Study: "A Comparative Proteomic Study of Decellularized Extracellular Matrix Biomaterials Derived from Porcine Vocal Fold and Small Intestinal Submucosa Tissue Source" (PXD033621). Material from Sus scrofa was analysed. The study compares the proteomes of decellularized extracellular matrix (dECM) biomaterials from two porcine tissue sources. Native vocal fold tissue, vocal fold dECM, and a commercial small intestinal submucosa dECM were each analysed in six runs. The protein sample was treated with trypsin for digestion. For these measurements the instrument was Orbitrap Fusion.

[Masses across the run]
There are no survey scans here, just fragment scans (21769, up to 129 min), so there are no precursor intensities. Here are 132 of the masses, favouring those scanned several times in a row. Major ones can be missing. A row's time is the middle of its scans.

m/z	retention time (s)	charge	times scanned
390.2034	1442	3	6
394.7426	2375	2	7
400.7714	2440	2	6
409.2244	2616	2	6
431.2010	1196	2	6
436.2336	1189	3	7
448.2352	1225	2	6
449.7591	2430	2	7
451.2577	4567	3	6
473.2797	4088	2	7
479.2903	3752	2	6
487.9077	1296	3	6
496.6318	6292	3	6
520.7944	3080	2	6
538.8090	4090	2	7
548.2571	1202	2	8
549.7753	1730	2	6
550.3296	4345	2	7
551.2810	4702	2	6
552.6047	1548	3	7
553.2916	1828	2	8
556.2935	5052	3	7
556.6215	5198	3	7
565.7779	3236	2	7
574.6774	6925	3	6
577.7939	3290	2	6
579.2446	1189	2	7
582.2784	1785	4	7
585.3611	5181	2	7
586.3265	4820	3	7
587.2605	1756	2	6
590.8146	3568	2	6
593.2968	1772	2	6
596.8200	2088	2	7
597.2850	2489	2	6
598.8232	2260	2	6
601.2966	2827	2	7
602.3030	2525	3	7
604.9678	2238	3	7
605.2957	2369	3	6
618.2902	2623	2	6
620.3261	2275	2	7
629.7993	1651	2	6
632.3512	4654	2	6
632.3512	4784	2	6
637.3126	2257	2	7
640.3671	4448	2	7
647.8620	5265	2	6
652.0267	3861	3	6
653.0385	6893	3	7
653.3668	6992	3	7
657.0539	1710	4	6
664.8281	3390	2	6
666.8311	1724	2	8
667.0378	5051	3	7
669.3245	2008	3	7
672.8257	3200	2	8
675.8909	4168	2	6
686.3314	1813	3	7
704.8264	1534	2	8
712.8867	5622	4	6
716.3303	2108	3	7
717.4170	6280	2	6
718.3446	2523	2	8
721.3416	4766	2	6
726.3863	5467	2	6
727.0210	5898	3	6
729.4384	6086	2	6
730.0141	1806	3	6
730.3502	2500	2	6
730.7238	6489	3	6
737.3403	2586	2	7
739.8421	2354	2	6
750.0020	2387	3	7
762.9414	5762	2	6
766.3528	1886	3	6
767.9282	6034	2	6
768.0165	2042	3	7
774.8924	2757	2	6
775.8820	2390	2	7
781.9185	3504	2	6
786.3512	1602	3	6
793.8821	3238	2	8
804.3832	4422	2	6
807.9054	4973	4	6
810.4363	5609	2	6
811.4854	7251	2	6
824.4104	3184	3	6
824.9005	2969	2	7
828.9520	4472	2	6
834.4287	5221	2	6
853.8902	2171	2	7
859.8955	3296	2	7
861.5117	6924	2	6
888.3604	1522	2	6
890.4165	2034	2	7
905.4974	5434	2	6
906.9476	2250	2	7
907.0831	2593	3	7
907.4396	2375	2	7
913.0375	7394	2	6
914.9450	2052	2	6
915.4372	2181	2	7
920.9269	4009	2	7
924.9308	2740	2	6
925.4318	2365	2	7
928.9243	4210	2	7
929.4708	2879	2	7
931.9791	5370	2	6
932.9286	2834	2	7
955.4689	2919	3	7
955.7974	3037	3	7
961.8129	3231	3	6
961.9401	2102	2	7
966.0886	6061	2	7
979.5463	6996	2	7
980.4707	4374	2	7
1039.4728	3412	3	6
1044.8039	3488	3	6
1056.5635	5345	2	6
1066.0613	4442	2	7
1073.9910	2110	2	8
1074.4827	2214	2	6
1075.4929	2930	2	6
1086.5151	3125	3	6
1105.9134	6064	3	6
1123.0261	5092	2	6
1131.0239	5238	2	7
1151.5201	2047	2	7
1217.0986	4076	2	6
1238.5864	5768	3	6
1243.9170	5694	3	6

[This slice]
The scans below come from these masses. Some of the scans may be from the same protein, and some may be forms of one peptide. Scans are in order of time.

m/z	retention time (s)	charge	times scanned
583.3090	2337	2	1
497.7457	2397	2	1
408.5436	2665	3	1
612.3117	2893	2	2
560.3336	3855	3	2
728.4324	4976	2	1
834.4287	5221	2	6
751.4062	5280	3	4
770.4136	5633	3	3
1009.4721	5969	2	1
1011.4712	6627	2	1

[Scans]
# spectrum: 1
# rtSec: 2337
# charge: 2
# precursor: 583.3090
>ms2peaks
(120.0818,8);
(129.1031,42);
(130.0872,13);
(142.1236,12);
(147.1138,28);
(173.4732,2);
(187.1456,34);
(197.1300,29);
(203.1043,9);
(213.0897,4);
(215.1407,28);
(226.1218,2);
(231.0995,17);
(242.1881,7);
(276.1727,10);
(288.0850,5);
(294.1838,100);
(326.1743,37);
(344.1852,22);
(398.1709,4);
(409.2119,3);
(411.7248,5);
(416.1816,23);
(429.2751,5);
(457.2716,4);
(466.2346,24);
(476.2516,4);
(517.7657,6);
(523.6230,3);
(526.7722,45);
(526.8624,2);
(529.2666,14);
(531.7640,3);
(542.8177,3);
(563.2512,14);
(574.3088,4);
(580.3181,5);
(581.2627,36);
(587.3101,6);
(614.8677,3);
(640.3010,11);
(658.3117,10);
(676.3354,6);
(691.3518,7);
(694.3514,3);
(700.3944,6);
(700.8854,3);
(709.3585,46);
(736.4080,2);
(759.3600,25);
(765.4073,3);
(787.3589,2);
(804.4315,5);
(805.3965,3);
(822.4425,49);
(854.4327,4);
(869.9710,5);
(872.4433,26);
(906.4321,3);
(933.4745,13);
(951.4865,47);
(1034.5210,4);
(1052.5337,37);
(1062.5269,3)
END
Explained peaks: 147.1138 -> y1 +K | 294.1838 -> y2 +F | 409.2119 -> y3 +D | 466.2346 -> y4 +G | 581.2627 -> y5 +D | 709.3585 -> y6 +K | 822.4425 -> y7 +I | 411.7248 -> y7^2 | 951.4865 -> y8 +E | 476.2516 -> y8^2 | 1052.5337 -> y9 +T | 526.7722 -> y9^2 | 215.1407 -> b2 +IT | 344.1852 -> b3 +E | 457.2716 -> b4 +I | 700.3944 -> b6 +KD | 872.4433 -> b8 +GD | 129.1031 -> y1-18 | 130.0872 -> y1-17 | 276.1727 -> y2-18 | 563.2512 -> y5-18 | 691.3518 -> y6-18 | 804.4315 -> y7-18 | 933.4745 -> y8-18 | 1034.5210 -> y9-18 | 517.7657 -> y9-18^2 | 197.1300 -> b2-18 | 326.1743 -> b3-18 | 854.4327 -> b8-18 | 187.1456 -> a2 | 429.2751 -> a4 | 574.3088 -> precursor-18^2 | 203.1043 -> internal TE-28 | 213.0897 -> internal TE-18 | 231.0995 -> internal TE | 242.1881 -> internal IK | 288.0850 -> internal DGD | 416.1816 -> internal KDGD | 120.0818 -> F immonium
Suggested sequence: ITEIKDGDFK
Match confidence: 99%
From: Decorin (DCN, Q9XSD9)

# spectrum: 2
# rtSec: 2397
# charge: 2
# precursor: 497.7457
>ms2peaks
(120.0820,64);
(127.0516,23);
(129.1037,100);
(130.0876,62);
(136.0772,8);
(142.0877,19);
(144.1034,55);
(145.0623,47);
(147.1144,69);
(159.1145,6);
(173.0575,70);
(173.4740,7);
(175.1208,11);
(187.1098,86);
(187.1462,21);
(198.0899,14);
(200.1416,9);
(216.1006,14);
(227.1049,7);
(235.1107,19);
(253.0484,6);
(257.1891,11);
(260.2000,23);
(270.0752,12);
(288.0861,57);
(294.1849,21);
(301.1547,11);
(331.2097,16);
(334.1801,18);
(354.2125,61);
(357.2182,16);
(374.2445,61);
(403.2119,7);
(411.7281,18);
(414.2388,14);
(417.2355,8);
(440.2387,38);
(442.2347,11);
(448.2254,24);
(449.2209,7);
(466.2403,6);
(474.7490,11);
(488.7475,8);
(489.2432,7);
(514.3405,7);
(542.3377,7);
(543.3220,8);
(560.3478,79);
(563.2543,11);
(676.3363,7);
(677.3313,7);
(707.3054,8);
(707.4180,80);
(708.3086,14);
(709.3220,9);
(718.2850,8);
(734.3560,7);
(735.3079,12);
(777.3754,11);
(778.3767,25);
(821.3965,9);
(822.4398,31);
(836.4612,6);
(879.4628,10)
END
Explained peaks: 147.1144 -> y1 +K | 260.2000 -> y2 +L | 374.2445 -> y3 +N | 560.3478 -> y4 +K[Carboxymethyl] | 707.4180 -> y5 +F | 354.2125 -> y5^2 | 822.4398 -> y6 +D | 411.7281 -> y6^2 | 879.4628 -> y7 +G | 440.2387 -> y7^2 | 173.0575 -> b2 +DG | 288.0861 -> b3 +D | 735.3079 -> b6 +FK[Carboxymethyl]N | 129.1037 -> y1-18 | 130.0876 -> y1-17 | 357.2182 -> y3-17 | 542.3377 -> y4-18 | 543.3220 -> y4-17 | 403.2119 -> y6-17^2 | 270.0752 -> b3-18 | 718.2850 -> b6-17 | 145.0623 -> a2 | 707.3054 -> a6 | 488.7475 -> precursor-18^2 | 489.2432 -> precursor-17^2 | 301.1547 -> internal K[Carboxymethyl]N | 334.1801 -> internal FK[Carboxymethyl] | 414.2388 -> internal K[Carboxymethyl]NL | 448.2254 -> internal FK[Carboxymethyl]N | 563.2543 -> internal DFK[Carboxymethyl]N | 120.0820 -> F immonium
Suggested sequence: DGDFK[Carboxymethyl]NLK
Match confidence: 75%
From: Decorin (DCN, Q9XSD9), if the peptide is right

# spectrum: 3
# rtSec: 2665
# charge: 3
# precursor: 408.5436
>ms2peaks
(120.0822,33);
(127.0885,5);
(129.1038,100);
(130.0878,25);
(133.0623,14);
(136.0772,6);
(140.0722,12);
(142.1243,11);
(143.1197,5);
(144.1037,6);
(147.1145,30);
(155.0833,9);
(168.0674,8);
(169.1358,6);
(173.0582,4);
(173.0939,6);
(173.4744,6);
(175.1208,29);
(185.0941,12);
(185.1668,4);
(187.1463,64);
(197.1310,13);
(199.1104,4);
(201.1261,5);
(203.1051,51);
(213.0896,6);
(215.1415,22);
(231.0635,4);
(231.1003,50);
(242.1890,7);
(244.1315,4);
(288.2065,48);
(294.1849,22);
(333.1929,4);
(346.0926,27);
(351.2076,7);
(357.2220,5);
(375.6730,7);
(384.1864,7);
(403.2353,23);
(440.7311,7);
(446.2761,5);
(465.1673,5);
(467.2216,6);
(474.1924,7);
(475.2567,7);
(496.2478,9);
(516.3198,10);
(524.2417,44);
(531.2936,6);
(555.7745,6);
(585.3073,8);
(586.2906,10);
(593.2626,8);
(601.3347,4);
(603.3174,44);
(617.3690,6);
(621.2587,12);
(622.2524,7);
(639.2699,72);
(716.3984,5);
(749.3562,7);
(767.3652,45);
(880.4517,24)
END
Explained peaks: none
Suggested sequence: no confident match

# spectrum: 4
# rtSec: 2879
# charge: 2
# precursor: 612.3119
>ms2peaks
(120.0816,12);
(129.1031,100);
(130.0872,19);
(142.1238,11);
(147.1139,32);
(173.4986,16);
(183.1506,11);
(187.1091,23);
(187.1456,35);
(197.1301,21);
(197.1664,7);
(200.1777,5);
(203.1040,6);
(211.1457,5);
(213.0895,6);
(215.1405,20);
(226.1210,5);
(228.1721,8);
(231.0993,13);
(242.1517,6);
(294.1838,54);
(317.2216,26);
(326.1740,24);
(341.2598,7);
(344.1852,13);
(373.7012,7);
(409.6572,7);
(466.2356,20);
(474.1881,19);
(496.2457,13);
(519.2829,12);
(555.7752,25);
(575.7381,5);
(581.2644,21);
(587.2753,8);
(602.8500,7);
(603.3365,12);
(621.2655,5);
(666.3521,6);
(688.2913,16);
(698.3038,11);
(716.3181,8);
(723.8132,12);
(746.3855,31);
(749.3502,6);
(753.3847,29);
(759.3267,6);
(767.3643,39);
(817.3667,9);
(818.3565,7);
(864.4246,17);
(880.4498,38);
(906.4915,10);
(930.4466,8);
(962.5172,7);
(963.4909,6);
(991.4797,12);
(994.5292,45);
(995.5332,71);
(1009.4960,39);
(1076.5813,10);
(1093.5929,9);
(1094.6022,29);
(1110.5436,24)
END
Compared with scan 1, the neutral mass is about 58.01 Da heavier. Shared peaks include scan 1's b2, b3, y1, y2, y4 and y5. Moved by the same mass: scan 1's b8 to 930.4466, y6 to 767.3643, y7 to 880.4498, y8 to 1009.4960, y9 to 1110.5436.
Explained peaks: 147.1139 -> y1 +K | 294.1838 -> y2 +F | 466.2356 -> y4 +GD | 581.2644 -> y5 +D | 767.3643 -> y6 +K[Carboxymethyl] | 880.4498 -> y7 +I | 1009.4960 -> y8 +E | 1110.5436 -> y9 +T | 555.7752 -> y9^2 | 215.1405 -> b2 +IT | 344.1852 -> b3 +E | 930.4466 -> b8 | 129.1031 -> y1-18 | 130.0872 -> y1-17 | 749.3502 -> y6-18 | 991.4797 -> y8-18 | 496.2457 -> y8-18^2 | 197.1301 -> b2-18 | 326.1740 -> b3-18 | 187.1456 -> a2 | 203.1040 -> internal TE-28 | 213.0895 -> internal TE-18 | 231.0993 -> internal TE | 474.1881 -> internal K[Carboxymethyl]DGD | 120.0816 -> F immonium
Suggested sequence: ITEIK[Carboxymethyl]DGDFK
Match confidence: 75%
From: Decorin (DCN, Q9XSD9), if the peptide is right

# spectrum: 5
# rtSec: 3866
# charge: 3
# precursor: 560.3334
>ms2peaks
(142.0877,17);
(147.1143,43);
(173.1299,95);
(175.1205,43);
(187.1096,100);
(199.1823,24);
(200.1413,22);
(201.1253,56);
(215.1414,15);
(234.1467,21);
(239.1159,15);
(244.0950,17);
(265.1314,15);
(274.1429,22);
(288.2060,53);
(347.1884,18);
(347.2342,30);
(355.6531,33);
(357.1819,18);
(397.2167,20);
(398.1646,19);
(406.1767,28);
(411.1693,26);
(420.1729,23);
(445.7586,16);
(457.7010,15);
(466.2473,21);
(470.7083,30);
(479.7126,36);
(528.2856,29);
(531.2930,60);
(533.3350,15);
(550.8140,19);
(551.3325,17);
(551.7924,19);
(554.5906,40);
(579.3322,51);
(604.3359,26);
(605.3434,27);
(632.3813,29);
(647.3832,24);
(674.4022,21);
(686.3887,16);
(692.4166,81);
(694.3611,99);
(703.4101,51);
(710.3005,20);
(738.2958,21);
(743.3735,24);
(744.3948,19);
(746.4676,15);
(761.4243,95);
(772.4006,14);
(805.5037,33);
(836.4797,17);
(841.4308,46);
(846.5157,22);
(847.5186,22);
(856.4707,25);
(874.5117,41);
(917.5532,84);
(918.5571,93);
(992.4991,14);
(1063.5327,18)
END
Explained peaks: 147.1143 -> y1 +K | 234.1467 -> y2 +S | 347.2342 -> y3 +I | 533.3350 -> y4 +K[Carboxymethyl] | 647.3832 -> y5 +N | 761.4243 -> y6 +N | 874.5117 -> y7 +I | 466.2473 -> b4 | 579.3322 -> b5 +L | 692.4166 -> b6 +I | 805.5037 -> b7 +L | 744.3948 -> y6-17 | 347.1884 -> b3-18 | 674.4022 -> b6-18 | 200.1413 -> a2 | 528.2856 -> internal INNK[Carboxymethyl]
Suggested sequence: NLHTLILINNK[Carboxymethyl]ISK
Match confidence: 75%
From: Decorin (DCN, Q9XSD9), if the peptide is right

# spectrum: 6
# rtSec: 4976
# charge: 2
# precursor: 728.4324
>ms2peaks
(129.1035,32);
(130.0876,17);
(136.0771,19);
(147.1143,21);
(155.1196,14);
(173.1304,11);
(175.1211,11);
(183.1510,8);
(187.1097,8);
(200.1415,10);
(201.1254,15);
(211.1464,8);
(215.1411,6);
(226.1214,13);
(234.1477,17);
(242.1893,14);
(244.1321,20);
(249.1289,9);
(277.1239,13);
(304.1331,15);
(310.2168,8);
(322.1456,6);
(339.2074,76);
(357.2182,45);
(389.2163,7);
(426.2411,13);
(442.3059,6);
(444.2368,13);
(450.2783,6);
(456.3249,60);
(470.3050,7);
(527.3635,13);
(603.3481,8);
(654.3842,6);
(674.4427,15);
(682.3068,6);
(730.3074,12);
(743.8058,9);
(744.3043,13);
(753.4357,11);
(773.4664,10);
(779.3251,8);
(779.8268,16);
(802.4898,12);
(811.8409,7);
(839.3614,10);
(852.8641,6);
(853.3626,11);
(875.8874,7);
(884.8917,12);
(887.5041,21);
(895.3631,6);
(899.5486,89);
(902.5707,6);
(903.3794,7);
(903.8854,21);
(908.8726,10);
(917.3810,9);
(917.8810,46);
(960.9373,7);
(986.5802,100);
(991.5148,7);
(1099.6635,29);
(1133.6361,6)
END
Explained peaks: 147.1143 -> y1 +K | 456.3249 -> y4 +PLV | 527.3635 -> y5 +A | 674.4427 -> y6 +F | 802.4898 -> y8 +GA | 899.5486 -> y9 +P | 450.2783 -> y9^2 | 986.5802 -> y10 +S | 1099.6635 -> y11 +I | 201.1254 -> b2 +IS | 357.2182 -> b3 +K[Formyl] | 470.3050 -> b4 +I | 654.3842 -> b6 +SP | 129.1035 -> y1-18 | 130.0876 -> y1-17 | 339.2074 -> b3-18 | 173.1304 -> a2 | 442.3059 -> a4 | 183.1510 -> internal PL-28 | 211.1464 -> internal PL | 226.1214 -> internal PGA | 244.1321 -> internal SK[Formyl] | 310.2168 -> internal PLV
Suggested sequence: ISK[Formyl]ISPGAFAPLVK
Match confidence: 90%
From: Decorin (DCN, Q9XSD9)

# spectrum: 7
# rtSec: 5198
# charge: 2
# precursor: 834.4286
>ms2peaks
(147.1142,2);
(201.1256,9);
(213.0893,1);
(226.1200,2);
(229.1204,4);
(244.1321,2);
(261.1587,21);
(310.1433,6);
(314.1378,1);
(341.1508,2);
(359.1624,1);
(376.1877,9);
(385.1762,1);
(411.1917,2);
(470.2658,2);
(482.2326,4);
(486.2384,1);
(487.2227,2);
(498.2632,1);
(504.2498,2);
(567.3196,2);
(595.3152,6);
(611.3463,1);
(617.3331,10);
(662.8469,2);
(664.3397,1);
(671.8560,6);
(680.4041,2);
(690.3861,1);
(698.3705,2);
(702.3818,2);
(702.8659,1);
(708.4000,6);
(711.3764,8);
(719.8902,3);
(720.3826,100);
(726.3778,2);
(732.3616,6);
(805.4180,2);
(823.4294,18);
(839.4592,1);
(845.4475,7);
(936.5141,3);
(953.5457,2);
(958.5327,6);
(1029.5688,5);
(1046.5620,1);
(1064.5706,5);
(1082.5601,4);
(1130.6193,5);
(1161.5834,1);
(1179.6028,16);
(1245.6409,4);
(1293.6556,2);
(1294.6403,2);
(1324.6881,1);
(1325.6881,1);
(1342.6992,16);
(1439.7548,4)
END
Explained peaks: 147.1142 -> y1 +K | 261.1587 -> y2 +N | 376.1877 -> y3 +N[Deamidated] | 504.2498 -> y4 +Q | 617.3331 -> y5 +L | 732.3616 -> y6 +D | 845.4475 -> y7 +L | 958.5327 -> y8 +L | 1029.5688 -> y9 +A | 1130.6193 -> y10 +T | 1245.6409 -> y11 +D | 1342.6992 -> y12 +P | 671.8560 -> y12^2 | 1439.7548 -> y13 +P | 720.3826 -> y13^2 | 229.1204 -> b2 +DL | 823.4294 -> b8 | 936.5141 -> b9 +L | 244.1321 -> y2-17 | 359.1624 -> y3-17 | 486.2384 -> y4-18 | 487.2227 -> y4-17 | 1324.6881 -> y12-18 | 662.8469 -> y12-18^2 | 711.3764 -> y13-18^2 | 805.4180 -> b8-18 | 201.1256 -> a2 | 213.0893 -> internal PD | 310.1433 -> internal PPD | 314.1378 -> internal PDT | 385.1762 -> internal PDTA | 411.1917 -> internal PPDT | 470.2658 -> internal LDLQ | 482.2326 -> internal PPDTA | 498.2632 -> internal PDTAL | 595.3152 -> internal PPDTAL | 611.3463 -> internal PDTALL | 1325.6881 -> y12-18 isotope
Suggested sequence: DLPPDTALLDLQN[Deamidated]NK
Match confidence: 95%
From: Decorin (DCN, Q9XSD9)

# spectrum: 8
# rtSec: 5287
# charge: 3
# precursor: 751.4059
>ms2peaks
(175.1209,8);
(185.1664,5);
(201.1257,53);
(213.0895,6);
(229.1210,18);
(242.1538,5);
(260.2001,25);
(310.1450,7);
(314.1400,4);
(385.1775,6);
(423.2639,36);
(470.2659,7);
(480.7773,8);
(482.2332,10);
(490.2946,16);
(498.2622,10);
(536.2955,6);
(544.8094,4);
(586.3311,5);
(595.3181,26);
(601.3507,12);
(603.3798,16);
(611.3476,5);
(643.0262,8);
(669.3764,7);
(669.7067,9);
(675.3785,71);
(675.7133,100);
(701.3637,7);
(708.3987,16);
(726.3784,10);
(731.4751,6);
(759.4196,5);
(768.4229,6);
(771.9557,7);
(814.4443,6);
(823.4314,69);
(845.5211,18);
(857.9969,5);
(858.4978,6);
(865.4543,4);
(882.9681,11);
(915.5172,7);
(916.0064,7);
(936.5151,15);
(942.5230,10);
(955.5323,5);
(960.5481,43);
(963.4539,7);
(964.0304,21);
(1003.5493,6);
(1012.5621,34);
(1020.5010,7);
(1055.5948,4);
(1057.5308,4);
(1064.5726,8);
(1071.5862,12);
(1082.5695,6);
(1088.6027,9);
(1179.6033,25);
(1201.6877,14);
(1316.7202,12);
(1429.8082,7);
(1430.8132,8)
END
Against scan 7, this peptide measures about 584.35 Da heavier. The peaks in common include scan 7's b2, b8 and b9. Moved by the same mass: that scan's y1 to 731.4751 (y6 here), y2 to 845.5211 (y7 here), y3 to 960.5481 (y8 here), y4 to 1088.6027 (y9 here), y5 to 1201.6877 (y10 here).
Explained peaks: 260.2001 -> y2 +IK | 490.2946 -> y4 +TE | 603.3798 -> y5 +I | 731.4751 -> y6 +K | 845.5211 -> y7 +N | 423.2639 -> y7^2 | 960.5481 -> y8 +N[Deamidated] | 480.7773 -> y8^2 | 1088.6027 -> y9 +Q | 544.8094 -> y9^2 | 1201.6877 -> y10 +L | 601.3507 -> y10^2 | 1316.7202 -> y11 +D | 1429.8082 -> y12 +L | 771.9557 -> y13^2 +L | 857.9969 -> y15^2 +TA | 915.5172 -> y16^2 +D | 964.0304 -> y17^2 +P | 643.0262 -> y17^3 | 1012.5621 -> y18^2 +P | 675.3785 -> y18^3 | 229.1210 -> b2 +DL | 823.4314 -> b8 | 936.5151 -> b9 +L | 1071.5862 -> y9-17 | 536.2955 -> y9-17^2 | 1003.5493 -> y18-18^2 | 201.1257 -> a2 | 213.0895 -> internal PD | 242.1538 -> internal LQ | 310.1450 -> internal PPD | 314.1400 -> internal PDT | 385.1775 -> internal PDTA | 470.2659 -> internal LDLQ | 482.2332 -> internal PPDTA | 498.2622 -> internal PDTAL | 595.3181 -> internal PPDTAL | 611.3476 -> internal PDTALL | 675.7133 -> y18^3 isotope | 858.4978 -> y15^2 isotope | 1430.8132 -> y12 isotope
Suggested sequence: DLPPDTALLDLQN[Deamidated]NKITEIK
Match confidence: 95%
From: Decorin (DCN, Q9XSD9)

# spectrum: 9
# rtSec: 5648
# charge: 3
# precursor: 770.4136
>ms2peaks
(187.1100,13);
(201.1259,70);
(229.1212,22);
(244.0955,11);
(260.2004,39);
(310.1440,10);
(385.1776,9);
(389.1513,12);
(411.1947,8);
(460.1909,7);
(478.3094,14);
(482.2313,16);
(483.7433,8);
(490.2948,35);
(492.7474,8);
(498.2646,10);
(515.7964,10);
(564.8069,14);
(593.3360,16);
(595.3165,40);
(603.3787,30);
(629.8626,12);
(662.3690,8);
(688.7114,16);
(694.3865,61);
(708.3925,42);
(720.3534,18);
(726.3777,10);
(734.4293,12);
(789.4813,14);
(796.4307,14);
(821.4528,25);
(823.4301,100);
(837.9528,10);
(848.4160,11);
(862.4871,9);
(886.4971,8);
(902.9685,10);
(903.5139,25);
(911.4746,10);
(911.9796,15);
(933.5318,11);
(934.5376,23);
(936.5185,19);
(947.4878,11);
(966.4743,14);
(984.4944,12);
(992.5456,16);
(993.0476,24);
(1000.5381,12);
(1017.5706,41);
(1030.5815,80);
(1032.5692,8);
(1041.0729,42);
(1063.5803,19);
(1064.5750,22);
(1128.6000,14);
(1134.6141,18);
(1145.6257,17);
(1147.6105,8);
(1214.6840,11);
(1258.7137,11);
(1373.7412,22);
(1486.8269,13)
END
Against scan 8, the neutral mass is about 57.02 Da heavier. Recurring here: scan 8's b2, b8, b9, y2, y4 and y5. Moved by the same mass, divided by the ion's charge: scan 8's y8 to 1017.5706, y9 to 1145.6257, y10 to 1258.7137, y10^2 to 629.8626, y11 to 1373.7412.
Explained peaks: 260.2004 -> y2 +IK | 490.2948 -> y4 +TE | 603.3787 -> y5 +I | 789.4813 -> y6 +K[Carboxymethyl] | 1017.5706 -> y8 +NN | 1145.6257 -> y9 +Q | 1258.7137 -> y10 +L | 629.8626 -> y10^2 | 1373.7412 -> y11 +D | 1486.8269 -> y12 +L | 886.4971 -> y15^2 +TAL | 992.5456 -> y17^2 +PD | 1041.0729 -> y18^2 +P | 694.3865 -> y18^3 | 229.1212 -> b2 +DL | 823.4301 -> b8 | 936.5185 -> b9 +L | 1000.5381 -> y8-17 | 1128.6000 -> y9-17 | 564.8069 -> y9-17^2 | 1032.5692 -> y18-17^2 | 201.1259 -> a2 | 310.1440 -> internal PPD | 385.1776 -> internal PDTA | 411.1947 -> internal PPDT | 482.2313 -> internal PPDTA | 498.2646 -> internal PDTAL | 595.3165 -> internal PPDTAL | 993.0476 -> y17^2 isotope
Suggested sequence: DLPPDTALLDLQNNK[Carboxymethyl]ITEIK
Match confidence: 75%
From: Decorin (DCN, Q9XSD9), if the peptide is right

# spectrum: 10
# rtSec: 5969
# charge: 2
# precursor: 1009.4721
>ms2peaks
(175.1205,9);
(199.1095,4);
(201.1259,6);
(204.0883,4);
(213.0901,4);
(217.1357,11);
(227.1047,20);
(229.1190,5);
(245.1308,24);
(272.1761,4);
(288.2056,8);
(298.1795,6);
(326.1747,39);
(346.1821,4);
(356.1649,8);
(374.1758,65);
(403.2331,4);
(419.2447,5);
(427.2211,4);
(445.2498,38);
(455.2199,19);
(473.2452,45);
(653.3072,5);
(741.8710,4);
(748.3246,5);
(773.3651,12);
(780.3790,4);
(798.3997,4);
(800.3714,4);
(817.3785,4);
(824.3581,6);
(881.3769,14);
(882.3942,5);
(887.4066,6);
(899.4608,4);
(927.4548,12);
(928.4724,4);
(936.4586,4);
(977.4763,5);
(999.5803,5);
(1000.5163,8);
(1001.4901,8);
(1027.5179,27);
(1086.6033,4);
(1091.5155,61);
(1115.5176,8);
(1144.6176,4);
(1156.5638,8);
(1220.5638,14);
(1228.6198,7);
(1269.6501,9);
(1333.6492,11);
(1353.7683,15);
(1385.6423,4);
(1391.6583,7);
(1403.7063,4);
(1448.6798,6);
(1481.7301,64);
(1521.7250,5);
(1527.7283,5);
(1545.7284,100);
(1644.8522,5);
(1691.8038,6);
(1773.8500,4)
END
Explained peaks: 175.1205 -> y1 +R | 419.2447 -> y3 +PF | 824.3581 -> y6 +PM[Oxidation]C[Carboxymethyl] | 881.3769 -> y7 +G | 1091.5155 -> y9 +PL | 1220.5638 -> y10 +E | 1333.6492 -> y11 +L | 1448.6798 -> y12 +D | 1545.7284 -> y13 +P | 773.3651 -> y13^2 | 1773.8500 -> y15 +EV | 887.4066 -> y15^2 | 245.1308 -> b2 +FP | 374.1758 -> b3 +E | 473.2452 -> b4 +V | 798.3997 -> b7 +PDL | 927.4548 -> b8 +E | 817.3785 -> y7-64 | 1027.5179 -> y9-64 | 1156.5638 -> y10-64 | 1269.6501 -> y11-64 | 1481.7301 -> y13-64 | 1527.7283 -> y13-18 | 356.1649 -> b3-18 | 217.1357 -> a2 | 346.1821 -> a3 | 445.2498 -> a4 | 899.4608 -> a8 | 199.1095 -> internal PE-28 | 201.1259 -> internal EV-28 | 213.0901 -> internal PD | 227.1047 -> internal PE | 229.1190 -> internal EV | 326.1747 -> internal PEV | 455.2199 -> internal PDLE
Suggested sequence: FPEVPDLEPLGPM[Oxidation]C[Carboxymethyl]PFR
Match confidence: 99%
From: a variant or close relative of Decorin (DCN, Q9XSD9)

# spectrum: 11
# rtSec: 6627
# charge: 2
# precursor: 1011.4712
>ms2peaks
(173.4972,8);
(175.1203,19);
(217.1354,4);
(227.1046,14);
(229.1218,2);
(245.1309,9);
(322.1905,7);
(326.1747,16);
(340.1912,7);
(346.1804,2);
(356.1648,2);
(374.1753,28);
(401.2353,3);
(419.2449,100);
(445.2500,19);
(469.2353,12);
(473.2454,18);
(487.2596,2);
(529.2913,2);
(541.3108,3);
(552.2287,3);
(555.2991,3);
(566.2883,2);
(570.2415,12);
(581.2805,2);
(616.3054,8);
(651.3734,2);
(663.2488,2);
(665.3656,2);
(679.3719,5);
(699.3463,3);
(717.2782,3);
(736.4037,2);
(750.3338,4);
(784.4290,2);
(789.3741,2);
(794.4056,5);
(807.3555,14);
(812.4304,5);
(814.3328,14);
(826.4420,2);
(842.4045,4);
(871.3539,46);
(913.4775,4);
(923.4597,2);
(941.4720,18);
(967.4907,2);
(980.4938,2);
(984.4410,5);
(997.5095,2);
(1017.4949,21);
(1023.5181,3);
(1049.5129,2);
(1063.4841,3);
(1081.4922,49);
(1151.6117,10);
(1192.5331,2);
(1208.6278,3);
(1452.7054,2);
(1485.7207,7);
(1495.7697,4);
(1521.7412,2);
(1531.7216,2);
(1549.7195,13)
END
Explained peaks: 175.1203 -> y1 +R | 322.1905 -> y2 +F | 419.2449 -> y3 +P | 570.2415 -> y4 +C[Trioxidation] | 717.2782 -> y5 +M[Oxidation] | 814.3328 -> y6 +P | 871.3539 -> y7 +G | 984.4410 -> y8 +L | 1081.4922 -> y9 +P | 1549.7195 -> y13 | 245.1309 -> b2 +FP | 374.1753 -> b3 +E | 473.2454 -> b4 +V | 699.3463 -> b6 +PE | 812.4304 -> b7 +L | 941.4720 -> b8 +E | 1151.6117 -> b10 +PL | 1208.6278 -> b11 +G | 401.2353 -> y3-18 | 552.2287 -> y4-18 | 750.3338 -> y6-64 | 807.3555 -> y7-64 | 1017.4949 -> y9-64 | 1192.5331 -> y10-18 | 1485.7207 -> y13-64 | 1531.7216 -> y13-18 | 356.1648 -> b3-18 | 923.4597 -> b8-18 | 217.1354 -> a2 | 346.1804 -> a3 | 445.2500 -> a4 | 784.4290 -> a7 | 913.4775 -> a8 | 227.1046 -> internal PE | 229.1218 -> internal EV | 326.1747 -> internal PEV | 340.1912 -> internal PEL | 469.2353 -> internal PELE | 566.2883 -> internal PELEP | 679.3719 -> internal PELEPL
Suggested sequence: FPEVPELEPLGPM[Oxidation]C[Trioxidation]PFR
Match confidence: 75%
Close rivals: FPEVPELEPLGP[Oxidation]MC[Trioxidation]PFR (15%)
From: Decorin (DCN, Q9XSD9)

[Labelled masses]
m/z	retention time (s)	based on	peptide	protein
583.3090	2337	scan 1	ITEIKDGDFK	DCN
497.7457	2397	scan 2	DGDFK[Carboxymethyl]NLK (uncertain)	DCN, if the peptide is right
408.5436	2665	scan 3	unknown	-
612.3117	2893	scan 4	ITEIK[Carboxymethyl]DGDFK (uncertain)	DCN, if the peptide is right
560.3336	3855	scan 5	NLHTLILINNK[Carboxymethyl]ISK (uncertain)	DCN, if the peptide is right
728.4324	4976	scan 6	ISK[Formyl]ISPGAFAPLVK	DCN
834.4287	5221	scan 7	DLPPDTALLDLQN[Deamidated]NK	DCN
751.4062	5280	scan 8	DLPPDTALLDLQN[Deamidated]NKITEIK	DCN
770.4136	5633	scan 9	DLPPDTALLDLQNNK[Carboxymethyl]ITEIK (uncertain)	DCN, if the peptide is right
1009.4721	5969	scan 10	FPEVPDLEPLGPM[Oxidation]C[Carboxymethyl]PFR	a variant or close relative of DCN
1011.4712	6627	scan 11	FPEVPELEPLGPM[Oxidation]C[Trioxidation]PFR (site uncertain)	DCN

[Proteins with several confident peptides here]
- Scans 1, 6, 7, 8, 10 and 11: 6 peptides of Decorin (DCN, Q9XSD9) or of its close relatives. Scans 2, 4, 5 and 9 may belong here too.